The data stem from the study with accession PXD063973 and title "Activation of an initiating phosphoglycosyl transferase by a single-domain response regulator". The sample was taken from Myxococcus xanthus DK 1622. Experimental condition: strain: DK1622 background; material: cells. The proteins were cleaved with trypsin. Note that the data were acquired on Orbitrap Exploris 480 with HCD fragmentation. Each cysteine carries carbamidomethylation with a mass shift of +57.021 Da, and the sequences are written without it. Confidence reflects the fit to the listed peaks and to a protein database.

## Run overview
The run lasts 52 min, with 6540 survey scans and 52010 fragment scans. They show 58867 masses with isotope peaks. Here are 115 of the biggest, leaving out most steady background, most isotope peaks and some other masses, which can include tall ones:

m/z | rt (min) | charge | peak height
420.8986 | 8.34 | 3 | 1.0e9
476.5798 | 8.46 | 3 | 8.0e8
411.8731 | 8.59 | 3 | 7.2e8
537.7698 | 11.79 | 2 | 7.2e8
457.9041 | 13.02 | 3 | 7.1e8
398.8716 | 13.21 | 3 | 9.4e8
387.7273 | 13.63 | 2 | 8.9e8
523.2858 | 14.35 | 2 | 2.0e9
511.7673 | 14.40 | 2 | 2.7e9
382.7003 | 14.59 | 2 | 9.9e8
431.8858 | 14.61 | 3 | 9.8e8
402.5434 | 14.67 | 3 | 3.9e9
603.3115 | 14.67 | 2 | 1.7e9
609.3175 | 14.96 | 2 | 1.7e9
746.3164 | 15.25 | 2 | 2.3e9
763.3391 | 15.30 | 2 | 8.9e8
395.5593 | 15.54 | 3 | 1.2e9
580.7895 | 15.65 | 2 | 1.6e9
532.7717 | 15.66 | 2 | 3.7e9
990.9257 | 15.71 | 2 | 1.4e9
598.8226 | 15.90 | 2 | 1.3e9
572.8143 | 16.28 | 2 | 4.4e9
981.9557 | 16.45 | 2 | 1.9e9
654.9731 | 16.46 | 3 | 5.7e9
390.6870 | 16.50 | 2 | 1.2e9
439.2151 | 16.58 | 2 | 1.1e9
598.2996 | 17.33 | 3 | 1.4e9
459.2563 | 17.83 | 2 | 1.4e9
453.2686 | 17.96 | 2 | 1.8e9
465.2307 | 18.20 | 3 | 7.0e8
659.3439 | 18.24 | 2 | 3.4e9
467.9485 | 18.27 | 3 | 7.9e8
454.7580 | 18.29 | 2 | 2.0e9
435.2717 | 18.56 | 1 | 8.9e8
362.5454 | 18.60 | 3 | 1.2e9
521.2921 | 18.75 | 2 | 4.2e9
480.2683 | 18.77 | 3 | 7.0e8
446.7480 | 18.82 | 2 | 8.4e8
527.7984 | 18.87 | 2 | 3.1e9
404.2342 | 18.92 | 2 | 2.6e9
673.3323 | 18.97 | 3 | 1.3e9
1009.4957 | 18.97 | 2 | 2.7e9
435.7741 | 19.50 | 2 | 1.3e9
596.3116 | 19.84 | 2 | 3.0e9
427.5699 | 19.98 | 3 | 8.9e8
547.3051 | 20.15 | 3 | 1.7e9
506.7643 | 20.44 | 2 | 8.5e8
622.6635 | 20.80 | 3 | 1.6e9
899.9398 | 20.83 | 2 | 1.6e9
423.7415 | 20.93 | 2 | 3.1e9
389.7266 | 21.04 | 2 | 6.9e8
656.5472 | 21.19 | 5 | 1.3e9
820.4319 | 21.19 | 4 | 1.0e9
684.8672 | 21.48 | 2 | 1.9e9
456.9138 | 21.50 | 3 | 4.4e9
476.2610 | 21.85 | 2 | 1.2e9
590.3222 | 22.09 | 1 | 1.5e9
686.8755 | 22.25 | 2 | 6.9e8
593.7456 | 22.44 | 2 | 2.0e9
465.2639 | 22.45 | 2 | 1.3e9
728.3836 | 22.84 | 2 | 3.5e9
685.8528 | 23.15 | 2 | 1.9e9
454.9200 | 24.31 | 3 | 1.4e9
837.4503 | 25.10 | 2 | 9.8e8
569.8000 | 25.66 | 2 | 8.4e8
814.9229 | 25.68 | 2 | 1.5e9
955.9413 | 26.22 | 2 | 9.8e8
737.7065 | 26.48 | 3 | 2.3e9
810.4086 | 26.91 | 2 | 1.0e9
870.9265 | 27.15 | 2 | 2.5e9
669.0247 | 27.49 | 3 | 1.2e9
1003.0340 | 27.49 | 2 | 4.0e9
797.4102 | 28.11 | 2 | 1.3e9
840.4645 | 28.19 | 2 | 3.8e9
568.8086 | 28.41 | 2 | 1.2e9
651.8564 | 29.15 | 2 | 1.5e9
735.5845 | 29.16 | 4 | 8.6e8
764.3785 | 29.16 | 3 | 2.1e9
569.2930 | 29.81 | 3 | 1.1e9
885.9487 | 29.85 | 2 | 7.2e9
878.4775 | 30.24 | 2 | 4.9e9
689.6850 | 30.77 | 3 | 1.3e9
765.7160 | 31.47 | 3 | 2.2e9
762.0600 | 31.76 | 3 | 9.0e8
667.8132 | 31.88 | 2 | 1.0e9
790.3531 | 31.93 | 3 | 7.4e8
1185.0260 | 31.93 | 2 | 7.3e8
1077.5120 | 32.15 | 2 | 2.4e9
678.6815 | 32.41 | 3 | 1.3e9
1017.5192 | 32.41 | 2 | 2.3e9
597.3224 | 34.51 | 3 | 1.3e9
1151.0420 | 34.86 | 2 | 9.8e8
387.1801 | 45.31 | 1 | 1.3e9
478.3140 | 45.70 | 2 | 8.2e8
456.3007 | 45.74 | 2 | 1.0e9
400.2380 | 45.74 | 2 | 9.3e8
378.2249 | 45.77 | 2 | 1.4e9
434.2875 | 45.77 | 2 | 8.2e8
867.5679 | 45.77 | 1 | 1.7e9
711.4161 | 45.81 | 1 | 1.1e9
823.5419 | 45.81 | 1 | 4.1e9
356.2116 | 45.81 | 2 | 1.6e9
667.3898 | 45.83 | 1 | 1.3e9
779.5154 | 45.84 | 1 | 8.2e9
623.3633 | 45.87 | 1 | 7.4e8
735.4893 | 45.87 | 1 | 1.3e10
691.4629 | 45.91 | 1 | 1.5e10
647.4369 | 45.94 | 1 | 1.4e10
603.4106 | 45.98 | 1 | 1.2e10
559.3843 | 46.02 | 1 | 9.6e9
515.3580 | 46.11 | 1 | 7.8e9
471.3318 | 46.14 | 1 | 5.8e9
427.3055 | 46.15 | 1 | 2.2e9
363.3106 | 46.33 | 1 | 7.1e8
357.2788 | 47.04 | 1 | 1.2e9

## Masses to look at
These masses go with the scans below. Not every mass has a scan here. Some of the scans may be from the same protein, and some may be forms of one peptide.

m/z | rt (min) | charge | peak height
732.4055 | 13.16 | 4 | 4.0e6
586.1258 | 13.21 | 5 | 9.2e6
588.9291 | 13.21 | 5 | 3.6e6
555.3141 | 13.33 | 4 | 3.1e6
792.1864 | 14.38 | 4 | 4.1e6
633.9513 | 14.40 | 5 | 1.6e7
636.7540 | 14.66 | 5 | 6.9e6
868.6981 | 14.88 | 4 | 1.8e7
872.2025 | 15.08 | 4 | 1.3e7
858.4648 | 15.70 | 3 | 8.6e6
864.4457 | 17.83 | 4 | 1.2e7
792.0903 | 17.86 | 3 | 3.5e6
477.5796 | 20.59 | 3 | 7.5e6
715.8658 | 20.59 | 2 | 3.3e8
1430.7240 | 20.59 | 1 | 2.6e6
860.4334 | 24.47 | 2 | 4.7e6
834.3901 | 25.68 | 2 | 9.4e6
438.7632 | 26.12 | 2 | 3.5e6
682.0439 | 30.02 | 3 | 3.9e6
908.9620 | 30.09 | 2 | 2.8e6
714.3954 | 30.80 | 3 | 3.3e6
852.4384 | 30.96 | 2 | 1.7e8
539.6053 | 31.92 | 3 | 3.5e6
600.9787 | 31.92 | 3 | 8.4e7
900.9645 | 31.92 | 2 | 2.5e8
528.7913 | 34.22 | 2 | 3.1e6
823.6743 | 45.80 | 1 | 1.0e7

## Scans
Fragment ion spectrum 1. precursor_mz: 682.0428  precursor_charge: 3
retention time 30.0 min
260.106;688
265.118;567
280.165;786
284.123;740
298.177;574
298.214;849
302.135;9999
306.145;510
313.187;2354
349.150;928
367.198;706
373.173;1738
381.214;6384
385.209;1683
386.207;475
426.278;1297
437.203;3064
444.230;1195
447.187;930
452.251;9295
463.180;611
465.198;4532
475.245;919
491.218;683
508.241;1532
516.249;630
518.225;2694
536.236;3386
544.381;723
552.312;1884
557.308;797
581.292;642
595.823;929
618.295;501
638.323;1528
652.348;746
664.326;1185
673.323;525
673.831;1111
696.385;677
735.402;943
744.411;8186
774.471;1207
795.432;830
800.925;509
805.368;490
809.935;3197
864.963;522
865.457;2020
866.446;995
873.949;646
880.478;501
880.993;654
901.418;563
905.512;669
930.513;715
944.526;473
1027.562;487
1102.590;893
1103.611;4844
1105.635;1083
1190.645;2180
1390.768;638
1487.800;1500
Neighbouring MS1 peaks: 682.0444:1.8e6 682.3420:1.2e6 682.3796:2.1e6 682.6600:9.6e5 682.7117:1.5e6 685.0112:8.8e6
Fragment annotation: [(280.165, "internal PSL-H2O"), (298.177, "internal PSL"), (298.214, "b3"), (313.187, "internal AIQ"), (385.209, "internal PSLS"), (426.278, "b4"), (444.230, "internal AIQM"), (544.381, "y5"), (552.312, "y10^2"), (557.308, "b5"), (595.823, "y11^2"), (735.402, "y14-H2O^2"), (744.411, "y14^2"), (774.471, "y7"), (800.925, "y15-H2O^2"), (809.935, "y15^2"), (864.963, "y16-H2O^2"), (865.457, "y16-NH3^2"), (873.949, "y16^2"), (905.512, "y8"), (930.513, "y17^2"), (1103.611, "y10"), (1190.645, "y11"), (1390.768, "y13"), (1487.800, "y14")]
What it could be: {"IAIQMPSLSPTMTEGKIVK": "almost certain"}
Protein: Acetyltransferase component of pyruvate dehydrogenase complex (pdhC, Q1D8Y6)

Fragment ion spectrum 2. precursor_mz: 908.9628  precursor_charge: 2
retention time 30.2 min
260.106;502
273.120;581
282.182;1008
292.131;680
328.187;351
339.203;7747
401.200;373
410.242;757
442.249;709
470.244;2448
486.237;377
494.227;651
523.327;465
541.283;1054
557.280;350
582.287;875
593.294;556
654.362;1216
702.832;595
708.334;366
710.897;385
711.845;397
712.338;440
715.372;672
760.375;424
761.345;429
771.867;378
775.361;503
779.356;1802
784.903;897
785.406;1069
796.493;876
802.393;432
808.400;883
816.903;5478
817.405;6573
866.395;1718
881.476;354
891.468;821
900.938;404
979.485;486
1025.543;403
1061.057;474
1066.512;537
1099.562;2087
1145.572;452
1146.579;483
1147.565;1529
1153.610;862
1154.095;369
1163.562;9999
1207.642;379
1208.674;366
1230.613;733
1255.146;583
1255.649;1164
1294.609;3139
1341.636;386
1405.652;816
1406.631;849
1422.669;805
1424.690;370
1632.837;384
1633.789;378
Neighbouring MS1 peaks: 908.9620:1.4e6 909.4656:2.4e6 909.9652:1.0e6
Fragment annotation: [(260.106, "internal QM"), (282.182, "b3"), (339.203, "internal PIQ"), (470.244, "internal PIQM"), (523.327, "b5"), (582.287, "y11^2"), (654.362, "b6"), (702.832, "y13-H2O^2"), (711.845, "y13^2"), (761.345, "y7-H2O"), (779.356, "y7"), (784.903, "y15-CH4SO^2"), (785.406, "y15-CH4SO^2 iso1"), (802.393, "y8-CH4SO"), (808.400, "y15-NH3^2"), (816.903, "y15^2"), (817.405, "y15^2 iso1"), (866.395, "y8"), (979.485, "y9"), (1066.512, "y10"), (1099.562, "y11-CH4SO"), (1163.562, "y11"), (1230.613, "y12-CH4SO"), (1294.609, "y12"), (1405.652, "y13-NH3"), (1422.669, "y13")]
What it could be: {"AIPIQMPSLSPTM(ox)TEGK": "almost certain"}
Protein: Acetyltransferase component of pyruvate dehydrogenase complex (pdhC, Q1D8Y6)

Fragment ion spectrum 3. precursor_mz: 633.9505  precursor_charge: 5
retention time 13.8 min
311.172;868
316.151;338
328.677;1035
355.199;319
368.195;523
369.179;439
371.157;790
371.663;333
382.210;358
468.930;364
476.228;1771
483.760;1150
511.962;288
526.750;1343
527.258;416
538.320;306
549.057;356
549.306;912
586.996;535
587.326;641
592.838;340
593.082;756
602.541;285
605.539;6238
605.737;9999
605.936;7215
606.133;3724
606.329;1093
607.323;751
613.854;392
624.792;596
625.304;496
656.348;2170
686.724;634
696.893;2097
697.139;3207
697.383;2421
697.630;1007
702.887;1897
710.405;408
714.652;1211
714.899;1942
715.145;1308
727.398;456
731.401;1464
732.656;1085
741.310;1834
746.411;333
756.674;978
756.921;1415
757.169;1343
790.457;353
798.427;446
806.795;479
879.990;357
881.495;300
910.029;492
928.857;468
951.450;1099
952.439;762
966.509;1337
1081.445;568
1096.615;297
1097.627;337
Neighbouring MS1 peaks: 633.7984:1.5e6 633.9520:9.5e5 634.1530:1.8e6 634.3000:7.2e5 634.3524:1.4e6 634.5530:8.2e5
Fragment annotation: [(311.172, "b4"), (328.677, "y7^2"), (382.210, "b5"), (468.930, "y16^3"), (483.760, "y11^2"), (586.996, "y19^3"), (587.326, "y19^3 iso1"), (605.539, "y33^5"), (605.737, "y33^5 iso1"), (605.936, "y33^5 iso2"), (606.133, "y33^5 iso3"), (656.348, "y7"), (702.887, "y16^2"), (727.398, "y8"), (731.401, "y24^3"), (798.427, "y9"), (879.990, "y19^2"), (881.495, "b19^2"), (928.857, "y30^3"), (966.509, "y11"), (1096.615, "y24^2")]
What it could be: {"AAPAAPAAQPKPPAPAPEKPAAAKPAAAPAQAGGR": "highly likely"}
Protein: Acetyltransferase component of pyruvate dehydrogenase complex (pdhC, Q1D8Y6)

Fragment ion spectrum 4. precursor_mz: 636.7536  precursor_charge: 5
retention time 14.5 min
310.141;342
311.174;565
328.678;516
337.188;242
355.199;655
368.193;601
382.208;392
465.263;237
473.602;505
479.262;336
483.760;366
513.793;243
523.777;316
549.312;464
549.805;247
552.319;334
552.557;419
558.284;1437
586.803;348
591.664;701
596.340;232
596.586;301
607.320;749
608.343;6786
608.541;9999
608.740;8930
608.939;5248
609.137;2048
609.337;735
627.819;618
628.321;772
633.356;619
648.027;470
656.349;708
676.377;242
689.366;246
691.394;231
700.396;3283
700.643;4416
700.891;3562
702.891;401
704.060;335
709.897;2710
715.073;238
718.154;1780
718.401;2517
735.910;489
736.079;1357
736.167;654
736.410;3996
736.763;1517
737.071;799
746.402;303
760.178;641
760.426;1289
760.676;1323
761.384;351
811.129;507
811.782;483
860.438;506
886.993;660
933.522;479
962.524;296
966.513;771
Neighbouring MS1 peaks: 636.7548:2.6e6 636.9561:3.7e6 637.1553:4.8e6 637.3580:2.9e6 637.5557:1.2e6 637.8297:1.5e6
Fragment annotation: -
What it could be: unidentified

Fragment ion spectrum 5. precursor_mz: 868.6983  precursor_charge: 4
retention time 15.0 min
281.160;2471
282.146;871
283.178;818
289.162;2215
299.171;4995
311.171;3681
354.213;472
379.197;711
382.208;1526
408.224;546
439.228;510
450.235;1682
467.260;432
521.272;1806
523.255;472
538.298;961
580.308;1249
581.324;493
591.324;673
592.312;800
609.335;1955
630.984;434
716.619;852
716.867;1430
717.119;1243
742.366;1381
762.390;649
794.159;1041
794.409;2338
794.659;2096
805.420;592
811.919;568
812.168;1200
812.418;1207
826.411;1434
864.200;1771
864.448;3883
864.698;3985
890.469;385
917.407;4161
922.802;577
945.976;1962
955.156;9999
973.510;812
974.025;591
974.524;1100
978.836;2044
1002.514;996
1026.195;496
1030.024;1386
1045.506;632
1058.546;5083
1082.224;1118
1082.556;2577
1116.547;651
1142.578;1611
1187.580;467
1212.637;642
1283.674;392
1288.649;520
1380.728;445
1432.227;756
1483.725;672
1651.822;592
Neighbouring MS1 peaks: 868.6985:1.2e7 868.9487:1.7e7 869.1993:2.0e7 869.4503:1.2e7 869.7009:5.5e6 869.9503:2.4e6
Fragment annotation: [(281.160, "b3-H2O"), (282.146, "b3-NH3"), (289.162, "y2"), (299.171, "b3"), (311.171, "internal APAA"), (354.213, "internal QKP"), (379.197, "b4-NH3"), (408.224, "internal PAAAP"), (439.228, "internal PQAAA"), (450.235, "b5-NH3"), (467.260, "b5"), (521.272, "b6-NH3"), (523.255, "y11^2"), (538.298, "b6"), (580.308, "internal PPEQK"), (591.324, "b7-H2O"), (592.312, "b7-NH3"), (609.335, "b7"), (630.984, "y21^3"), (742.366, "y16^2"), (794.159, "y34^4"), (794.409, "y34^4 iso1"), (794.659, "y34^4 iso2"), (811.919, "y35^4"), (812.168, "y35^4 iso1"), (812.418, "y35^4 iso2"), (826.411, "y18^2"), (864.200, "parent-H2O^4"), (864.448, "parent-NH3^4"), (864.698, "parent-NH3^4 iso1"), (917.407, "y10"), (922.802, "y29^3"), (945.976, "y21^2"), (955.156, "y30^3"), (978.836, "y31^3"), (1002.514, "y32^3"), (1026.195, "y33^3"), (1030.024, "y23^2"), (1045.506, "y11"), (1058.546, "y34^3"), (1082.224, "y35^3"), (1082.556, "y35^3 iso1"), (1116.547, "y12"), (1142.578, "y25^2"), (1187.580, "y13"), (1432.227, "y30^2"), (1483.725, "y16"), (1651.822, "y18")]
What it could be: {"QVAPAAAPPEQKPQPAPAAPAPQAAAKPASSGGGDNR": "almost certain"}
Protein: Acetyltransferase component of pyruvate dehydrogenase complex (pdhC, Q1D8Y6)

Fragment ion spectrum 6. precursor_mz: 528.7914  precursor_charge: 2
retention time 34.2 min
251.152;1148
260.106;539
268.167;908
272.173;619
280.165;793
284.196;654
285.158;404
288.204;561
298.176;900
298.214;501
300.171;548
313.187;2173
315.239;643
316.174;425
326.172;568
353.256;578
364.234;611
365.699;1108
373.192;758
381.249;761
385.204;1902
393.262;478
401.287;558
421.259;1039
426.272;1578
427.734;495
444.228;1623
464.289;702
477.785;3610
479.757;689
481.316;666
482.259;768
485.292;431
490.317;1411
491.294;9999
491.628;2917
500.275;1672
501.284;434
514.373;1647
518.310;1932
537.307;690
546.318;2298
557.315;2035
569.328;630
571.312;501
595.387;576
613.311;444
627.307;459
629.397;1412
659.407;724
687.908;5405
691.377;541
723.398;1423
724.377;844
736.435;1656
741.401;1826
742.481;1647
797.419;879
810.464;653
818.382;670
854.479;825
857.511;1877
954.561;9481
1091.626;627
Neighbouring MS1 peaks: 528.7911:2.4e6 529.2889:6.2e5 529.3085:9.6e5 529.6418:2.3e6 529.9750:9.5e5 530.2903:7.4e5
Compared with scan 1, this peptide measures about 987.54 Da lighter. Recurring here: scan 1's b3, b4 and b5. Moved by the same mass: that scan's y14 to 500.275 (y5 here).
Fragment annotation: [(298.176, "y3-H2O"), (298.214, "b3"), (426.272, "b4"), (482.259, "y5-H2O"), (500.275, "y5"), (557.315, "b5"), (613.311, "y6-H2O"), (724.377, "b7-NH3"), (741.401, "b7"), (854.479, "b8")]
What it could be: {"IAIQMPSLSP": "almost certain"}
Protein: Acetyltransferase component of pyruvate dehydrogenase complex (pdhC, Q1D8Y6)

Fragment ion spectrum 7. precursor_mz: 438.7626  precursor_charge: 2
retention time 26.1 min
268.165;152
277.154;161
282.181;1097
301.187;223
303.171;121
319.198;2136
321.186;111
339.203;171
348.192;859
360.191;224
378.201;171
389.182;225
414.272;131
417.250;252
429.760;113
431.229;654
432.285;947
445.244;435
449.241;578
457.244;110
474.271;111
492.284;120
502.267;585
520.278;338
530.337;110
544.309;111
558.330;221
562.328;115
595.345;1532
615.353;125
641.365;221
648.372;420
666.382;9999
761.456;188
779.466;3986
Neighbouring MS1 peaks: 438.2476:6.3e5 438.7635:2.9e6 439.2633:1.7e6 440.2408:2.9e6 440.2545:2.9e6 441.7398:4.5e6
Fragment annotation: [(277.154, "internal YL"), (282.181, "b3"), (301.187, "y3-H2O"), (319.198, "y3"), (348.192, "internal IAY"), (360.191, "internal YLT-H2O"), (378.201, "internal YLT"), (414.272, "y4-H2O"), (417.250, "a4"), (429.760, "parent-H2O^2"), (432.285, "y4"), (445.244, "b4"), (449.241, "internal AYLT"), (530.337, "a5"), (558.330, "b5"), (595.345, "y5"), (641.365, "b6-H2O"), (648.372, "y6-H2O"), (666.382, "y6"), (761.456, "y7-H2O"), (779.466, "y7")]
What it could be: {"PIAYLTAK": "almost certain"}
Protein: Acetyltransferase component of pyruvate dehydrogenase complex (pdhC, Q1D8Y6)

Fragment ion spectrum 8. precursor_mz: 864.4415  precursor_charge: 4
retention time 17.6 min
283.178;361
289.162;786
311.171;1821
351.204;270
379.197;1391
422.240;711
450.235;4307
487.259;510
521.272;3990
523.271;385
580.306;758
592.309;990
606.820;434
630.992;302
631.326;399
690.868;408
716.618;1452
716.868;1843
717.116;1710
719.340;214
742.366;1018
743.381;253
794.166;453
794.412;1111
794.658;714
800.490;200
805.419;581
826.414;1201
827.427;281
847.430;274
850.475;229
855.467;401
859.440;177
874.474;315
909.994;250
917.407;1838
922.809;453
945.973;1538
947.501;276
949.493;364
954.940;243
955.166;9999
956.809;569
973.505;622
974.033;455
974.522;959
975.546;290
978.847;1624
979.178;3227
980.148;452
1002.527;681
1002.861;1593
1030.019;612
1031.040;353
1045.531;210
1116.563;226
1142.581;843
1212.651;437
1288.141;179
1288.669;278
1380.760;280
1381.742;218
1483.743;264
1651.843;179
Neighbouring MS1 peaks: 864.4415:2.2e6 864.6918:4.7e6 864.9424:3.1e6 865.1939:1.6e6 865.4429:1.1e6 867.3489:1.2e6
Compared with scan 5, this peptide measures about 17.03 Da lighter. Recurring here: that scan's y21^2, y21^3, y23^2, y25^2, y29^3, y30^3, y31^3 and y32^3. Moved by the same mass: scan 5's b5 to 450.235, b6 to 521.272, b7 to 592.309.
Fragment annotation: [(289.162, "y2"), (311.171, "internal APAA"), (351.204, "a4"), (379.197, "b4"), (422.240, "a5"), (450.235, "b5"), (521.272, "b6"), (580.306, "internal PPEQK"), (592.309, "b7"), (630.992, "y21^3"), (631.326, "y21^3 iso1"), (742.366, "y16^2"), (826.414, "y18^2"), (847.430, "y27^3"), (917.407, "y10"), (922.809, "y29^3"), (945.973, "y21^2"), (955.166, "y30^3"), (978.847, "y31^3"), (979.178, "y31^3 iso1"), (1002.527, "y32^3"), (1002.861, "y32^3 iso1"), (1030.019, "y23^2"), (1142.581, "y25^2"), (1483.743, "y16")]
What it could be: {"(pyro)-QVAPAAAPPEQKPQPAPAAPAPQAAAKPASSGGGDNR": "highly likely"}
Protein: Acetyltransferase component of pyruvate dehydrogenase complex (pdhC, Q1D8Y6)

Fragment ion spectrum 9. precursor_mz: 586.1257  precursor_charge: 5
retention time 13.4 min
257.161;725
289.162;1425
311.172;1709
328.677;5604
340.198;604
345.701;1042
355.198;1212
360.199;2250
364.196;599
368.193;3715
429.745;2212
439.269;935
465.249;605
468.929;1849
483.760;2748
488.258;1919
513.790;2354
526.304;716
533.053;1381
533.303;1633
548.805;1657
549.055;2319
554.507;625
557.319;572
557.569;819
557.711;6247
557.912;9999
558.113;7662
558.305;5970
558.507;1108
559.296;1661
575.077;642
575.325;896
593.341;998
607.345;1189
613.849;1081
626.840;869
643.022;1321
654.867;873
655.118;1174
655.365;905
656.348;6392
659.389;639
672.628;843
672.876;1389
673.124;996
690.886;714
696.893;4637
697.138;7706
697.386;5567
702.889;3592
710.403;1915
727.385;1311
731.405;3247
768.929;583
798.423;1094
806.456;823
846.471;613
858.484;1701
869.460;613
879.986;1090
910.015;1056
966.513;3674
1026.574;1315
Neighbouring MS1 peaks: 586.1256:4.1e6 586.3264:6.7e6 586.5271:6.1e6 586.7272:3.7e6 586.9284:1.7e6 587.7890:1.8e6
Against scan 3, the neutral mass is about 239.12 Da lighter. Recurring here: scan 3's y8, y9, y11, y11^2, y16^2, y16^3, y19^2 and y24^3. Shifted by that mass, divided by the ion's charge: that scan's y33^5 to 557.711 (y30^5 here).
Fragment annotation: [(289.162, "y3"), (311.172, "b4"), (328.677, "y7^2"), (355.198, "internal PEK"), (360.199, "y4"), (364.196, "y8^2"), (368.193, "internal PAAQ"), (439.269, "internal PAAAK"), (465.249, "internal PAAQP"), (468.929, "y16^3"), (483.760, "y11^2"), (488.258, "y5"), (557.711, "y30^5"), (557.912, "y30^5 iso1"), (558.113, "y30^5 iso2"), (559.296, "y6"), (593.341, "internal PAAQPK"), (643.022, "y21^3"), (656.348, "y7"), (702.889, "y16^2"), (710.403, "b23^3"), (727.385, "y8"), (731.405, "y24^3"), (798.423, "y9"), (806.456, "y26^3"), (869.460, "y10"), (879.986, "y19^2"), (966.513, "y11")]
What it could be: {"AAPAAQPKPPAPAPEKPAAAKPAAAPAQAGGR": "highly likely"}
Protein: Acetyltransferase component of pyruvate dehydrogenase complex (pdhC, Q1D8Y6)

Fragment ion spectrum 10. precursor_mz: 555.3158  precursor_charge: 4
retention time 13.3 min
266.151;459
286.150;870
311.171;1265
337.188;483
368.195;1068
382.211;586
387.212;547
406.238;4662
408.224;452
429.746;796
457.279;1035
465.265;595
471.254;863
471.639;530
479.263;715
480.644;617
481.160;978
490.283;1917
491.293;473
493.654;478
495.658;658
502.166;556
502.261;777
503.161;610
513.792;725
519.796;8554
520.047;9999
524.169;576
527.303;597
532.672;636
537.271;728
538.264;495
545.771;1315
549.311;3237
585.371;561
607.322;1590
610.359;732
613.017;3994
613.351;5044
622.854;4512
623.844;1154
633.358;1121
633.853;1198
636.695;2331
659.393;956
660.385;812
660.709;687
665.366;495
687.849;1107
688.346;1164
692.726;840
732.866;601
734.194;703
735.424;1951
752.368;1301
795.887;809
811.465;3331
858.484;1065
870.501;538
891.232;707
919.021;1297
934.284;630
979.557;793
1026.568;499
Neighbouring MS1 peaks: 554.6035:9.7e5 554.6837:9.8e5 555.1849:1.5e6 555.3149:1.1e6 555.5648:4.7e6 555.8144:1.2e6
Against scan 3, the neutral mass is about 947.48 Da lighter. The peaks in common include scan 3's b4 and b5. Shifted by that mass, divided by the ion's charge: scan 3's y30^3 to 613.017 (y19^3 here).
Fragment annotation: [(266.151, "internal PPA"), (311.171, "b4"), (337.188, "internal PAAP"), (368.195, "internal PAAQ"), (382.211, "b5"), (406.238, "y8^2"), (408.224, "internal PAAPA"), (457.279, "y5"), (479.263, "b6"), (490.283, "y10^2"), (519.796, "y22^4"), (520.047, "y22^4 iso1"), (527.303, "b12-H2O^2"), (585.371, "y6"), (613.017, "y19^3"), (613.351, "y19^3 iso1"), (622.854, "y13^2"), (636.695, "y20^3"), (692.726, "y22^3"), (735.424, "y15^2"), (811.465, "y8"), (870.501, "y18^2"), (919.021, "y19^2"), (979.557, "y10")]
What it could be: {"AAPAAPAAQPKPPAPAPEKPAAAK": "highly likely"}
Protein: Acetyltransferase component of pyruvate dehydrogenase complex (pdhC, Q1D8Y6)

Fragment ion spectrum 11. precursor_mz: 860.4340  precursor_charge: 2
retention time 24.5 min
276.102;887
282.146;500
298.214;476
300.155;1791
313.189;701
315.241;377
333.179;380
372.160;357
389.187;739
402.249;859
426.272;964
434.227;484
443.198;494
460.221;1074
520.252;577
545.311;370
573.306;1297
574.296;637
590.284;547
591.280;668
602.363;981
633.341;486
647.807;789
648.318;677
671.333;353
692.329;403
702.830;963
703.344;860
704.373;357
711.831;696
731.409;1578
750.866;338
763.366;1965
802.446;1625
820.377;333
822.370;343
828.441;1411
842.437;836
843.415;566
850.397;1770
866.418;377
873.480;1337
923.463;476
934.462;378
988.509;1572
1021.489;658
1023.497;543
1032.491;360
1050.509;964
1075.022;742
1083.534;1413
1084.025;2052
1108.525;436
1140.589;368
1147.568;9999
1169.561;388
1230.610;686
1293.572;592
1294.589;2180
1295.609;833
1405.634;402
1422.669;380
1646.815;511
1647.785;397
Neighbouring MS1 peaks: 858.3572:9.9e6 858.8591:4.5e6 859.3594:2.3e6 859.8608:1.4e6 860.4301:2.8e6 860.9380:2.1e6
Relative to scan 1, the neutral mass is about 324.25 Da lighter. Recurring here: scan 1's b3 and b4. Shifted by that mass, divided by the ion's charge: scan 1's y15^2 to 647.807 (y12^2 here), y16^2 to 711.831 (y13^2 here).
Fragment annotation: [(276.102, "internal QM(ox)"), (298.214, "b3"), (313.189, "internal AIQ"), (333.179, "y3"), (389.187, "internal IQM(ox)"), (426.272, "b4"), (434.227, "y4"), (460.221, "internal AIQM(ox)"), (545.311, "a5"), (573.306, "b5"), (574.296, "y11^2"), (647.807, "y12^2"), (702.830, "y13-H2O^2"), (711.831, "y13^2"), (763.366, "y7"), (828.441, "parent-CH4SO^2"), (850.397, "y8"), (1032.491, "y10-H2O"), (1050.509, "y10"), (1147.568, "y11"), (1230.610, "y12-CH4SO"), (1294.589, "y12"), (1405.634, "y13-NH3"), (1422.669, "y13")]
What it could be: {"IAIQM(ox)PSLSPTMTEGK": "almost certain"}
Protein: Acetyltransferase component of pyruvate dehydrogenase complex (pdhC, Q1D8Y6)

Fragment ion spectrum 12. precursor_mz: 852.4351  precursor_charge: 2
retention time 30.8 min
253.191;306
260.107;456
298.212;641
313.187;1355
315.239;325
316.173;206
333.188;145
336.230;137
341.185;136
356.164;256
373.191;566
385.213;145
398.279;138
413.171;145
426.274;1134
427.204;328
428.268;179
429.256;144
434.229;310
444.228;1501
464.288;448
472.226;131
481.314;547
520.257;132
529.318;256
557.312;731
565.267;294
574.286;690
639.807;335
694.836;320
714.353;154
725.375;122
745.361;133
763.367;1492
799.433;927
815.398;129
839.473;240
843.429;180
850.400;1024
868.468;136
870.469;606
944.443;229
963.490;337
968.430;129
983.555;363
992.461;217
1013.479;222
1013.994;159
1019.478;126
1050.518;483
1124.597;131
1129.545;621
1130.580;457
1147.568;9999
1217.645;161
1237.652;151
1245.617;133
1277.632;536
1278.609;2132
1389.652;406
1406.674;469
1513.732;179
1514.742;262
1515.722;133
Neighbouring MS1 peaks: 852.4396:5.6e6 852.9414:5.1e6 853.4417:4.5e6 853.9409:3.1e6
Compared with scan 11, this peptide measures about 16.00 Da lighter. The peaks in common include that scan's b3, b4, y4, y7, y8, y10, y11 and y11^2. Moved by the same mass, divided by the ion's charge: scan 11's b5 to 557.312, y12 to 1278.609, y12^2 to 639.807, y13 to 1406.674.
Fragment annotation: [(260.107, "internal QM"), (298.212, "b3"), (313.187, "internal AIQ"), (373.191, "internal IQM"), (398.279, "a4"), (426.274, "b4"), (434.229, "y4"), (444.228, "internal AIQM"), (529.318, "a5"), (557.312, "b5"), (565.267, "y5"), (574.286, "y11^2"), (639.807, "y12^2"), (694.836, "y13-H2O^2"), (745.361, "y7-H2O"), (763.367, "y7"), (843.429, "parent-H2O^2"), (850.400, "y8"), (963.490, "y9"), (1050.518, "y10"), (1147.568, "y11"), (1278.609, "y12"), (1389.652, "y13-NH3"), (1406.674, "y13")]
What it could be: {"IAIQMPSLSPTMTEGK": "almost certain"}
Protein: Acetyltransferase component of pyruvate dehydrogenase complex (pdhC, Q1D8Y6)

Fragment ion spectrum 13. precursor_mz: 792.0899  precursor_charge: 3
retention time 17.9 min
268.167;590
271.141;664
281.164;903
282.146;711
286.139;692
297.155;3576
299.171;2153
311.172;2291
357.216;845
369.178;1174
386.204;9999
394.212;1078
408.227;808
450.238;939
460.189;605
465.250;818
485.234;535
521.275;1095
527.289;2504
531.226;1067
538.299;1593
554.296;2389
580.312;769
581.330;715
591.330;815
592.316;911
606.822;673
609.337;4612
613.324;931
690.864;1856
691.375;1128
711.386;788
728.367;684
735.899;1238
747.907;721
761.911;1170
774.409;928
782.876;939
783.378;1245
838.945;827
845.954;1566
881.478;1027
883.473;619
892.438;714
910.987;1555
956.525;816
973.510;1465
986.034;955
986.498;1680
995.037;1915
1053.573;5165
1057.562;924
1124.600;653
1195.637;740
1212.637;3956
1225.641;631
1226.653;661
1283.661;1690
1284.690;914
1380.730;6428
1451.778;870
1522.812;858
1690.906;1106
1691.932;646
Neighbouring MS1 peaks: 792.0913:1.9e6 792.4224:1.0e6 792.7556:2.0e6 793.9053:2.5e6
Relative to scan 5, this peptide measures about 1097.52 Da lighter. Recurring here: scan 5's b3, b6 and b7. Shifted by that mass, divided by the ion's charge: that scan's y16 to 386.204 (y4 here), y18 to 554.296 (y6 here), y30^2 to 883.473 (y18^2 here).
Fragment annotation: [(268.167, "internal VAP"), (271.141, "y3-H2O"), (281.164, "b3-H2O"), (282.146, "b3-NH3"), (297.155, "internal QPA"), (299.171, "b3"), (311.172, "internal APAA"), (369.178, "y4-NH3"), (386.204, "y4"), (394.212, "internal PQPA"), (408.227, "internal PAAAP"), (450.238, "b5-NH3"), (465.250, "internal PAPQA"), (521.275, "b6-NH3"), (538.299, "b6"), (554.296, "y6"), (580.312, "internal PPEQK"), (591.330, "b7-H2O"), (592.316, "b7-NH3"), (609.337, "b7"), (883.473, "y18^2"), (910.987, "b19^2"), (986.034, "b21-H2O^2"), (995.037, "b21^2")]
What it could be: {"QVAPAAAPPEQKPQPAPAAPAPQAA": "about even"}
Protein: Acetyltransferase component of pyruvate dehydrogenase complex (pdhC, Q1D8Y6), if the peptide is right

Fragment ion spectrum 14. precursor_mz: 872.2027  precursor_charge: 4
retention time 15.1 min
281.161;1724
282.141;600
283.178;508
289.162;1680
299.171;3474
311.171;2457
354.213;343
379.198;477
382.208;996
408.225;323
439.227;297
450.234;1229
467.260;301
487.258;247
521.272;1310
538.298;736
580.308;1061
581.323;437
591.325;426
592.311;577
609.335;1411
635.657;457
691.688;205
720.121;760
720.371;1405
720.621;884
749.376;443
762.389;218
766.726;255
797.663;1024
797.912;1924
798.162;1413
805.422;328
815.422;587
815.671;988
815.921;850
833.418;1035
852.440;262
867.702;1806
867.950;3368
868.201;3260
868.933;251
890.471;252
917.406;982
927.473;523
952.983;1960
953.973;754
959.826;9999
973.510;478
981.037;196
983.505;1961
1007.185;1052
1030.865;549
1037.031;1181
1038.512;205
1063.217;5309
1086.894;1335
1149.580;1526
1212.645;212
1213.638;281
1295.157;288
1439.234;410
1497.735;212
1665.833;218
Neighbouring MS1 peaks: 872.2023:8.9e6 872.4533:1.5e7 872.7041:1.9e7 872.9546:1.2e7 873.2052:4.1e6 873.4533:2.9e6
Fragment annotation: [(281.161, "b3-H2O"), (282.141, "b3-NH3"), (289.162, "y2"), (299.171, "b3"), (311.171, "internal APAA"), (354.213, "internal QKP"), (379.198, "b4-NH3"), (408.225, "internal PAAAP"), (439.227, "internal PQAAA"), (450.234, "b5-NH3"), (467.260, "b5"), (521.272, "b6-NH3"), (538.298, "b6"), (580.308, "internal PPEQK"), (591.325, "b7-H2O"), (592.311, "b7-NH3"), (609.335, "b7"), (635.657, "y21^3"), (691.688, "y23^3"), (749.376, "y16^2"), (766.726, "y25^3"), (797.663, "y34^4"), (797.912, "y34^4 iso1"), (798.162, "y34^4 iso2"), (815.422, "y35^4"), (815.671, "y35^4 iso1"), (815.921, "y35^4 iso2"), (833.418, "y18^2"), (867.702, "parent-H2O^4"), (867.950, "parent-NH3^4"), (868.201, "parent-NH3^4 iso1"), (868.933, "y19^2"), (917.406, "y10"), (927.473, "y29^3"), (952.983, "y21^2"), (959.826, "y30^3"), (983.505, "y31^3"), (1007.185, "y32^3"), (1030.865, "y33^3"), (1037.031, "y23^2"), (1063.217, "y34^3"), (1086.894, "y35^3"), (1149.580, "y25^2"), (1213.638, "y26^2"), (1439.234, "y30^2"), (1497.735, "y16"), (1665.833, "y18")]
What it could be: {"QVAPAAAPPEQKPQPAPAAPAPQAAAK(me)PASSGGGDNR": "less likely"}
Protein: Acetyltransferase component of pyruvate dehydrogenase complex (pdhC, Q1D8Y6), if the peptide is right

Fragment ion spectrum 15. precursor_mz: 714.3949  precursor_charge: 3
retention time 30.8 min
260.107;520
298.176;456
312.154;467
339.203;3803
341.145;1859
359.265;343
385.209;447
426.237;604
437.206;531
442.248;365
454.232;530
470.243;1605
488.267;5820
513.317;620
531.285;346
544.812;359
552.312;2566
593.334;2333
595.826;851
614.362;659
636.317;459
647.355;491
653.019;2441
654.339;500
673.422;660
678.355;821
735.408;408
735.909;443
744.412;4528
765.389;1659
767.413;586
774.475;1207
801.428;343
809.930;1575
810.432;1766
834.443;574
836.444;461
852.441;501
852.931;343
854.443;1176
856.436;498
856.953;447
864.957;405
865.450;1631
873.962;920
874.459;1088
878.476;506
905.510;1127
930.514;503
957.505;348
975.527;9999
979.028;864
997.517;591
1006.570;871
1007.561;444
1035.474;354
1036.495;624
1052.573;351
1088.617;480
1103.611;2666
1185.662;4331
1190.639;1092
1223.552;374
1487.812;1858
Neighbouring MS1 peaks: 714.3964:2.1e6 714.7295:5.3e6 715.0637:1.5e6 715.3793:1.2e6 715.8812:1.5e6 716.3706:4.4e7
Relative to scan 2, the neutral mass is about 324.25 Da heavier. Shifted by that mass, divided by the ion's charge: that scan's y7 to 1103.611 (y10 here), y8 to 1190.639 (y11 here), y11 to 1487.812 (y14 here), y11^2 to 744.412 (y14^2 here), y13^2 to 873.962 (y16^2 here).
Fragment annotation: [(298.176, "internal PSL"), (339.203, "internal PIQ"), (359.265, "y3"), (385.209, "internal PSLS"), (470.243, "internal PIQM"), (552.312, "y10^2"), (595.826, "y11^2"), (653.019, "y18^3"), (673.422, "y6"), (735.408, "y14-H2O^2"), (735.909, "y14-H2O^2 iso1"), (744.412, "y14^2"), (774.475, "y7"), (801.428, "y15-NH3^2"), (809.930, "y15^2"), (810.432, "y15^2 iso1"), (864.957, "y16-H2O^2"), (865.450, "y16-NH3^2"), (873.962, "y16^2"), (874.459, "y16^2 iso1"), (905.510, "y8"), (930.514, "y17^2"), (979.028, "y18^2"), (1006.570, "y9"), (1103.611, "y10"), (1190.639, "y11"), (1487.812, "y14")]
What it could be: {"AIPIQMPSLSPTMTEGKIVK": "almost certain"}
Protein: Acetyltransferase component of pyruvate dehydrogenase complex (pdhC, Q1D8Y6)
Probably mixed in: NEPLPLSFVQER (2+), giving b3 341.145, b4 454.232, y4 531.285, y5 678.355, y6 765.389, y7 878.476, y8 975.527, y9 1088.617, y10 1185.662

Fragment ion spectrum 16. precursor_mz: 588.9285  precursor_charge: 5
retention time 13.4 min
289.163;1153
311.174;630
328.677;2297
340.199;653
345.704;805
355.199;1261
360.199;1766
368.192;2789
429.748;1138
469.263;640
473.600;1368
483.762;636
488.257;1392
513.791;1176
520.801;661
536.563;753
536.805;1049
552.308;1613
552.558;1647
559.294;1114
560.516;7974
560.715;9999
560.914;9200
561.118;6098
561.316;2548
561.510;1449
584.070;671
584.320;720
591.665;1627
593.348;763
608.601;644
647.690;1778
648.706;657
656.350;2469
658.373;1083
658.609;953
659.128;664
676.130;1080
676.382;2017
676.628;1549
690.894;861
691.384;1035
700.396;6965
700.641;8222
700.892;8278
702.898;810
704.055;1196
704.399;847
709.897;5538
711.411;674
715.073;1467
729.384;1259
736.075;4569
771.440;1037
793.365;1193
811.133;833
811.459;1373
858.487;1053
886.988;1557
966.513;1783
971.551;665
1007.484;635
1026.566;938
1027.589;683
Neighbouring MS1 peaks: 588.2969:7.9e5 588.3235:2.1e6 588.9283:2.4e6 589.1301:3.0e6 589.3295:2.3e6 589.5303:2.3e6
Fragment annotation: -
What it could be: not identified

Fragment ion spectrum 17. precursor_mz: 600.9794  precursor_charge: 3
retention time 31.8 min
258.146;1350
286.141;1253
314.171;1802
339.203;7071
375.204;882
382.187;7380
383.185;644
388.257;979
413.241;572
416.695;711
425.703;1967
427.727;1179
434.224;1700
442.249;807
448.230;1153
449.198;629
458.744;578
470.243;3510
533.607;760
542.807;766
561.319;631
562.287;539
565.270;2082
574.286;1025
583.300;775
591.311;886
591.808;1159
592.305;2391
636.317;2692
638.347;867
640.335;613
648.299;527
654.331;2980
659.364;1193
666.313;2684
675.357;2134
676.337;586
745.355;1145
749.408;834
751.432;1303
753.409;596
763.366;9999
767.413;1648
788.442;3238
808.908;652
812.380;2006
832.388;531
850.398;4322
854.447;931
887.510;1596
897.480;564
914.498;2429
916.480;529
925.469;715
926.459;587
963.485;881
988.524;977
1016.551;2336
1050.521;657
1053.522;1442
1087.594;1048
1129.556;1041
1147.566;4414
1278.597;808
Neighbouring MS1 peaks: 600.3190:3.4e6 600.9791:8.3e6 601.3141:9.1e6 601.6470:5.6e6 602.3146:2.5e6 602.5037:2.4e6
Relative to scan 2, this peptide measures about 15.99 Da lighter. Moved by the same mass: that scan's y7 to 763.366, y8 to 850.398, y9 to 963.485, y10 to 1050.521, y11 to 1147.566.
Fragment annotation: [(286.141, "internal SPT"), (339.203, "internal PIQ"), (382.187, "y7^2"), (416.695, "y8-H2O^2"), (425.703, "y8^2"), (434.224, "y4"), (470.243, "internal PIQM"), (565.270, "y5"), (574.286, "y11^2"), (648.299, "y6-H2O"), (654.331, "internal PIQMPS"), (666.313, "y6"), (745.355, "y7-H2O"), (763.366, "y7"), (808.908, "y15^2"), (832.388, "y8-H2O"), (850.398, "y8"), (963.485, "y9"), (1050.521, "y10"), (1129.556, "y11-H2O"), (1147.566, "y11"), (1278.597, "y12")]
What it could be: {"AIPIQMPSLSPTMTEGK": "almost certain"}
Protein: Acetyltransferase component of pyruvate dehydrogenase complex (pdhC, Q1D8Y6)
Probably mixed in: LAEVLNIWSR (2+), giving b3 314.171, b4 413.241, y3 448.230, y5 675.357, y6 788.442, y7 887.510, y8 1016.551, y9 1087.594

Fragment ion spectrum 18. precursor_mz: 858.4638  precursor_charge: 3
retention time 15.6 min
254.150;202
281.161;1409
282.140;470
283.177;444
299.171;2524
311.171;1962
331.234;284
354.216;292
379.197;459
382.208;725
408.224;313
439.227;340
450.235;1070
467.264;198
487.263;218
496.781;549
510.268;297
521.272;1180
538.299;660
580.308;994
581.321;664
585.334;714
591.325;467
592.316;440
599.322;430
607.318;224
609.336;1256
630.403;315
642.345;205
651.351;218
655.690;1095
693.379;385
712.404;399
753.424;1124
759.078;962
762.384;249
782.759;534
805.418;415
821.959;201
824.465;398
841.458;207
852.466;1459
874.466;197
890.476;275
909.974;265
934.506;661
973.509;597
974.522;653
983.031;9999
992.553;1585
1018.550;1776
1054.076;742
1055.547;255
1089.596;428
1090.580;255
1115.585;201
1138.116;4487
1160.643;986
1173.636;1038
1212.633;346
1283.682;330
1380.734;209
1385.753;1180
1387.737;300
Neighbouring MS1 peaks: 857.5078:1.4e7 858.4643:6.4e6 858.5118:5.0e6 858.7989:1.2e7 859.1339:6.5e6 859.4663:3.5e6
Against scan 5, the neutral mass is about 898.39 Da lighter. The peaks in common include that scan's b3, b5, b6 and b7. Shifted by that mass, divided by the ion's charge: scan 5's y16 to 585.334 (y6 here), y18 to 753.424 (y8 here), y21^2 to 496.781 (y11^2 here), y25^2 to 693.379 (y15^2 here), y30^2 to 983.031 (y20^2 here).
Fragment annotation: [(281.161, "b3-H2O"), (299.171, "b3"), (311.171, "internal APAA"), (354.216, "internal QKP"), (379.197, "b4-NH3"), (408.224, "internal PAAAP"), (439.227, "internal PQAAA"), (450.235, "b5-NH3"), (467.264, "b5"), (496.781, "y11^2"), (521.272, "b6-NH3"), (538.299, "b6"), (580.308, "internal PPEQK"), (585.334, "y6"), (591.325, "b7-H2O"), (609.336, "b7"), (693.379, "y15^2"), (753.424, "y8"), (759.078, "y24^3"), (782.759, "y25^3"), (824.465, "y9"), (852.466, "parent-H2O^3"), (934.506, "y19^2"), (974.522, "y20-NH3^2"), (983.031, "y20^2"), (992.553, "y11"), (1018.550, "y21^2"), (1054.076, "y22^2"), (1089.596, "y23^2"), (1138.116, "y24^2"), (1160.643, "y13"), (1173.636, "y25^2"), (1385.753, "y15")]
What it could be: {"QVAPAAAPPEQKPQPAPAAPAPQAAAK": "almost certain"}
Protein: Acetyltransferase component of pyruvate dehydrogenase complex (pdhC, Q1D8Y6)

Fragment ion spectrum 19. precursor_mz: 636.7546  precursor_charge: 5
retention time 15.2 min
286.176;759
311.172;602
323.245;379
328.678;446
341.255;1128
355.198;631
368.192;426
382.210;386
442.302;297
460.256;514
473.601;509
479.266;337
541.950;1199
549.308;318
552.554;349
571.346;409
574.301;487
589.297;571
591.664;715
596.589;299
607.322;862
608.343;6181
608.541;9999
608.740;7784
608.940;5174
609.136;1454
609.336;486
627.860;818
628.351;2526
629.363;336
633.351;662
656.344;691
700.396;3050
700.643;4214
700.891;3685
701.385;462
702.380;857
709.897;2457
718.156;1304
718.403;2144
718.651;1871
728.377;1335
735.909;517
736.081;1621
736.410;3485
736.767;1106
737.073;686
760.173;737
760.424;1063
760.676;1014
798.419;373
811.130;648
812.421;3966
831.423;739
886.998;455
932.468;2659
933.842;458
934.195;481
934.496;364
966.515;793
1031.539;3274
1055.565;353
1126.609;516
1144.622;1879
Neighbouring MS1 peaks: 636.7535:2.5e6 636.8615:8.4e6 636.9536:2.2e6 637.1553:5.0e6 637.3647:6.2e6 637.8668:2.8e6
Fragment annotation: -
What it could be: unknown

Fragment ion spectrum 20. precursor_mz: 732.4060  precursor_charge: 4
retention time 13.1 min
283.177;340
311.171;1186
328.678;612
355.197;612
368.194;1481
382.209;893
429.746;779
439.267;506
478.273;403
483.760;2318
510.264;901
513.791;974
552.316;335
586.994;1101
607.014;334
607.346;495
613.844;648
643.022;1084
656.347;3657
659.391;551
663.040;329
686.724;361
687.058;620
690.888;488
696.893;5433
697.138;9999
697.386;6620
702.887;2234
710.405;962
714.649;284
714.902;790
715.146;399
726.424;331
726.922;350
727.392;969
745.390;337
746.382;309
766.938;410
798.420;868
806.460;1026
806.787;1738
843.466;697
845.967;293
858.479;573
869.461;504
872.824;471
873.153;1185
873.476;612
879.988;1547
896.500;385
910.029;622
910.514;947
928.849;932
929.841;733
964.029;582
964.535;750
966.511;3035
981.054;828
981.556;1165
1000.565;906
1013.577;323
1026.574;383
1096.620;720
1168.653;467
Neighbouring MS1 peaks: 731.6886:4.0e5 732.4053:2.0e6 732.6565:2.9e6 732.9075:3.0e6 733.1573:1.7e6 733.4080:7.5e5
The same neutral mass as scan 9, in a different charge state and at about the same time. The peaks in common include that scan's y9, y10, y11, y11^2, y16^2, y19^2, y21^3 and y26^3.
Fragment annotation: [(283.177, "a4"), (311.171, "b4"), (328.678, "y7^2"), (355.197, "internal PEK"), (368.194, "internal PAAQ"), (382.209, "b5"), (439.267, "internal PAAAK"), (483.760, "y11^2"), (510.264, "b6"), (586.994, "y19^3"), (643.022, "y21^3"), (656.347, "y7"), (686.724, "b22^3"), (687.058, "b22^3 iso1"), (696.893, "y30^4"), (697.138, "y30^4 iso1"), (697.386, "y30^4 iso2"), (702.887, "y16^2"), (710.405, "b23^3"), (714.649, "y31^4"), (714.902, "y31^4 iso1"), (727.392, "y8"), (766.938, "y17^2"), (798.420, "y9"), (806.460, "y26^3"), (806.787, "y26^3 iso1"), (845.967, "b18^2"), (869.461, "y10"), (872.824, "y28^3"), (873.153, "y28^3 iso1"), (879.988, "y19^2"), (896.500, "y29^3"), (928.849, "y30^3"), (964.029, "y21^2"), (964.535, "y21^2 iso1"), (966.511, "y11"), (981.054, "b21^2"), (981.556, "b21^2 iso1"), (1000.565, "b11"), (1096.620, "y24^2"), (1168.653, "b13")]
What it could be: {"AAPAAQPKPPAPAPEKPAAAKPAAAPAQAGGR": "almost certain"}
Protein: Acetyltransferase component of pyruvate dehydrogenase complex (pdhC, Q1D8Y6)

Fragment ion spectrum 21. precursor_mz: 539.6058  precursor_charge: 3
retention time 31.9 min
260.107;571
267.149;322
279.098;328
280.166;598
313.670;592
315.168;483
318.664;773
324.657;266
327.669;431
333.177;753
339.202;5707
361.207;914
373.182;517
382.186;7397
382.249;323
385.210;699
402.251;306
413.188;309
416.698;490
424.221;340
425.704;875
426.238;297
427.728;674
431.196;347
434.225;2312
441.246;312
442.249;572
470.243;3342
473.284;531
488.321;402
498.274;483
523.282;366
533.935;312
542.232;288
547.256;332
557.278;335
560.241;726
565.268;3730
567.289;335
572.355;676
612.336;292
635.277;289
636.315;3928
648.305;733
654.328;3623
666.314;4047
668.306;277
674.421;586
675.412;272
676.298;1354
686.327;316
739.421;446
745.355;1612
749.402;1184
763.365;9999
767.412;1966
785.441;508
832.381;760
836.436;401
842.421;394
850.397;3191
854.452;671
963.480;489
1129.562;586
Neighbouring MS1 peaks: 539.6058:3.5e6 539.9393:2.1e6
Compared with scan 17, the neutral mass is about 184.12 Da lighter. The two peak together, so the shorter may have broken off the longer in the ion source. Recurring here: that scan's y4, y5, y6, y7, y7^2, y8, y8^2 and y9.
Fragment annotation: [(260.107, "internal QM"), (315.168, "y3-H2O"), (324.657, "y6-H2O^2"), (333.177, "y3"), (339.202, "b3"), (373.182, "y7-H2O^2"), (382.186, "y7^2"), (385.210, "internal PSLS"), (416.698, "y8-H2O^2"), (425.704, "y8^2"), (431.196, "internal PTMT"), (434.225, "y4"), (442.249, "a4"), (470.243, "b4"), (533.935, "parent-NH3^3"), (547.256, "y5-H2O"), (560.241, "internal PTMTE"), (565.268, "y5"), (636.315, "b6-H2O"), (648.305, "y6-H2O"), (654.328, "b6"), (666.314, "y6"), (739.421, "a7"), (745.355, "y7-H2O"), (749.402, "b7-H2O"), (763.365, "y7"), (767.412, "b7"), (832.381, "y8-H2O"), (836.436, "b8-H2O"), (850.397, "y8"), (854.452, "b8"), (963.480, "y9"), (1129.562, "y11-H2O")]
What it could be: {"PIQMPSLSPTMTEGK": "almost certain"}
Protein: Acetyltransferase component of pyruvate dehydrogenase complex (pdhC, Q1D8Y6)

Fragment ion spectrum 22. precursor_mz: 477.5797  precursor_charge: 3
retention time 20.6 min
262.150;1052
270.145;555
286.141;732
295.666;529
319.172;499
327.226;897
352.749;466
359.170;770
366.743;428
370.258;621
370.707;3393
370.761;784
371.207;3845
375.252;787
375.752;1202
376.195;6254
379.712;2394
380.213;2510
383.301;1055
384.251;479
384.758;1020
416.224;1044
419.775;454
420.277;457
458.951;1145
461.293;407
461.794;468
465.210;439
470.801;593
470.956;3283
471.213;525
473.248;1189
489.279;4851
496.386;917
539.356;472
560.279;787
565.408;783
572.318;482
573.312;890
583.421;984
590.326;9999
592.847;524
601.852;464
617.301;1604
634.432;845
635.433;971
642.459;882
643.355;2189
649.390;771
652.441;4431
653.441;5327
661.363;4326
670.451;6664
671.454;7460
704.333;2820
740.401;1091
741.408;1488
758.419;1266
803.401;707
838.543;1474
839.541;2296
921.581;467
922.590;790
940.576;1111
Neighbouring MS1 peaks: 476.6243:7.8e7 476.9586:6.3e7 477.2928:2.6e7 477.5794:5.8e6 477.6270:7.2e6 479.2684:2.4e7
Fragment annotation: [(286.141, "b3"), (319.172, "y3"), (416.224, "y4"), (473.248, "y5"), (560.279, "y6"), (617.301, "y7"), (704.333, "y8"), (803.401, "y9")]
What it could be: {"GLDLTQVSGSGPSGR": "highly likely"}
Protein: Acetyltransferase component of pyruvate dehydrogenase complex (pdhC, Q1D8Y6)

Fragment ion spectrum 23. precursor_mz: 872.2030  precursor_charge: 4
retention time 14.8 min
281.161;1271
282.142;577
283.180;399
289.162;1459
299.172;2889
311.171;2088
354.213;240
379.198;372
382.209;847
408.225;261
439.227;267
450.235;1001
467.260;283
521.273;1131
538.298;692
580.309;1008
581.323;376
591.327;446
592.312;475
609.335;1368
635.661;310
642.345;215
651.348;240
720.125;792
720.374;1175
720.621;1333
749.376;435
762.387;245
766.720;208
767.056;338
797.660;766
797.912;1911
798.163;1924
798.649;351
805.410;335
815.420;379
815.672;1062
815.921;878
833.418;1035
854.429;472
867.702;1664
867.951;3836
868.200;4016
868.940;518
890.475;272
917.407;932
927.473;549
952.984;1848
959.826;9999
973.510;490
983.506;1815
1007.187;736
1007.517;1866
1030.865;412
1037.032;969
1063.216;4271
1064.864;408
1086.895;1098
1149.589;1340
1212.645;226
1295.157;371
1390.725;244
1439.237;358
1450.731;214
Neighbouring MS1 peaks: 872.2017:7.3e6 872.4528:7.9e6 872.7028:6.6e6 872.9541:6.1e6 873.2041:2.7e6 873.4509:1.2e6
Fragment annotation: [(281.161, "b3-H2O"), (282.142, "b3-NH3"), (289.162, "y2"), (299.172, "b3"), (311.171, "internal APAA"), (354.213, "internal QKP"), (379.198, "b4-NH3"), (408.225, "internal PAAAP"), (439.227, "internal PQAAA"), (450.235, "b5-NH3"), (467.260, "b5"), (521.273, "b6-NH3"), (538.298, "b6"), (580.309, "internal PPEQK"), (591.327, "b7-H2O"), (592.312, "b7-NH3"), (609.335, "b7"), (635.661, "y21^3"), (749.376, "y16^2"), (766.720, "y25^3"), (767.056, "y25^3 iso1"), (797.660, "y34^4"), (797.912, "y34^4 iso1"), (798.163, "y34^4 iso2"), (815.420, "y35^4"), (815.672, "y35^4 iso1"), (815.921, "y35^4 iso2"), (833.418, "y18^2"), (867.702, "parent-H2O^4"), (867.951, "parent-NH3^4"), (868.200, "parent-NH3^4 iso1"), (868.940, "y19^2"), (917.407, "y10"), (927.473, "y29^3"), (952.984, "y21^2"), (959.826, "y30^3"), (983.506, "y31^3"), (1007.187, "y32^3"), (1007.517, "y32^3 iso1"), (1030.865, "y33^3"), (1037.032, "y23^2"), (1063.216, "y34^3"), (1086.895, "y35^3"), (1149.589, "y25^2"), (1390.725, "y29^2"), (1439.237, "y30^2")]
What it could be: {"QVAPAAAPPEQKPQPAPAAPAPQAAAK(me)PASSGGGDNR": "less likely"}
Protein: Acetyltransferase component of pyruvate dehydrogenase complex (pdhC, Q1D8Y6), if the peptide is right

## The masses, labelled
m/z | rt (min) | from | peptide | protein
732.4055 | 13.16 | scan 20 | AAPAAQPKPPAPAPEKPAAAKPAAAPAQAGGR | pdhC
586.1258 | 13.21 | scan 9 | AAPAAQPKPPAPAPEKPAAAKPAAAPAQAGGR | pdhC
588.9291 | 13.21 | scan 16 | unknown | -
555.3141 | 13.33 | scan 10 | AAPAAPAAQPKPPAPAPEKPAAAK | pdhC
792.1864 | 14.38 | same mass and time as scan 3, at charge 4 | AAPAAPAAQPKPPAPAPEKPAAAKPAAAPAQAGGR | pdhC
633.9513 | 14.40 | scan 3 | AAPAAPAAQPKPPAPAPEKPAAAKPAAAPAQAGGR | pdhC
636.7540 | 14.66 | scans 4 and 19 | unknown | -
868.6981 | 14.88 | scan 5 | QVAPAAAPPEQKPQPAPAAPAPQAAAKPASSGGGDNR | pdhC
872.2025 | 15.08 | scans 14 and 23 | QVAPAAAPPEQKPQPAPAAPAPQAAAK(me)PASSGGGDNR (only a guess) | pdhC, if the peptide is right
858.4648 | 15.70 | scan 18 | QVAPAAAPPEQKPQPAPAAPAPQAAAK | pdhC
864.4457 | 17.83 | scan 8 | (pyro)-QVAPAAAPPEQKPQPAPAAPAPQAAAKPASSGGGDNR | pdhC
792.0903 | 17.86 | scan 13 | QVAPAAAPPEQKPQPAPAAPAPQAA (uncertain) | pdhC, if the peptide is right
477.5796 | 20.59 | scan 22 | GLDLTQVSGSGPSGR | pdhC
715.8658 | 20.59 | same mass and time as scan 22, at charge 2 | GLDLTQVSGSGPSGR | pdhC
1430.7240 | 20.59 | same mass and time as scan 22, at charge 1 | GLDLTQVSGSGPSGR | pdhC
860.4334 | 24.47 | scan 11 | IAIQM(ox)PSLSPTMTEGK | pdhC
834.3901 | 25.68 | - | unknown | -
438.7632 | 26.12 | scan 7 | PIAYLTAK | pdhC
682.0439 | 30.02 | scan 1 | IAIQMPSLSPTMTEGKIVK | pdhC
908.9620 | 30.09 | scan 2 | AIPIQMPSLSPTM(ox)TEGK | pdhC
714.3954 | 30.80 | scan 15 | AIPIQMPSLSPTMTEGKIVK | pdhC
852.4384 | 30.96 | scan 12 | IAIQMPSLSPTMTEGK | pdhC
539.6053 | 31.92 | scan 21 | PIQMPSLSPTMTEGK | pdhC
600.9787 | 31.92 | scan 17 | AIPIQMPSLSPTMTEGK | pdhC
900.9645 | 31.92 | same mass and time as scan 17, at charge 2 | AIPIQMPSLSPTMTEGK | pdhC
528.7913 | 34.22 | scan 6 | IAIQMPSLSP | pdhC
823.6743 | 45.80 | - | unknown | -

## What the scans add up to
- Scans 1, 2, 3, 5, 6, 7, 8, 9, 10, 11, 12, 15, 17, 18, 20, 21 and 22: 13 peptides of Acetyltransferase component of pyruvate dehydrogenase complex (pdhC, Q1D8Y6). These scans cover residues 2-21, 88-143, 194-201, 205-239 and 255-269 of its 527 residues. Scans 13, 14 and 23 may belong here too.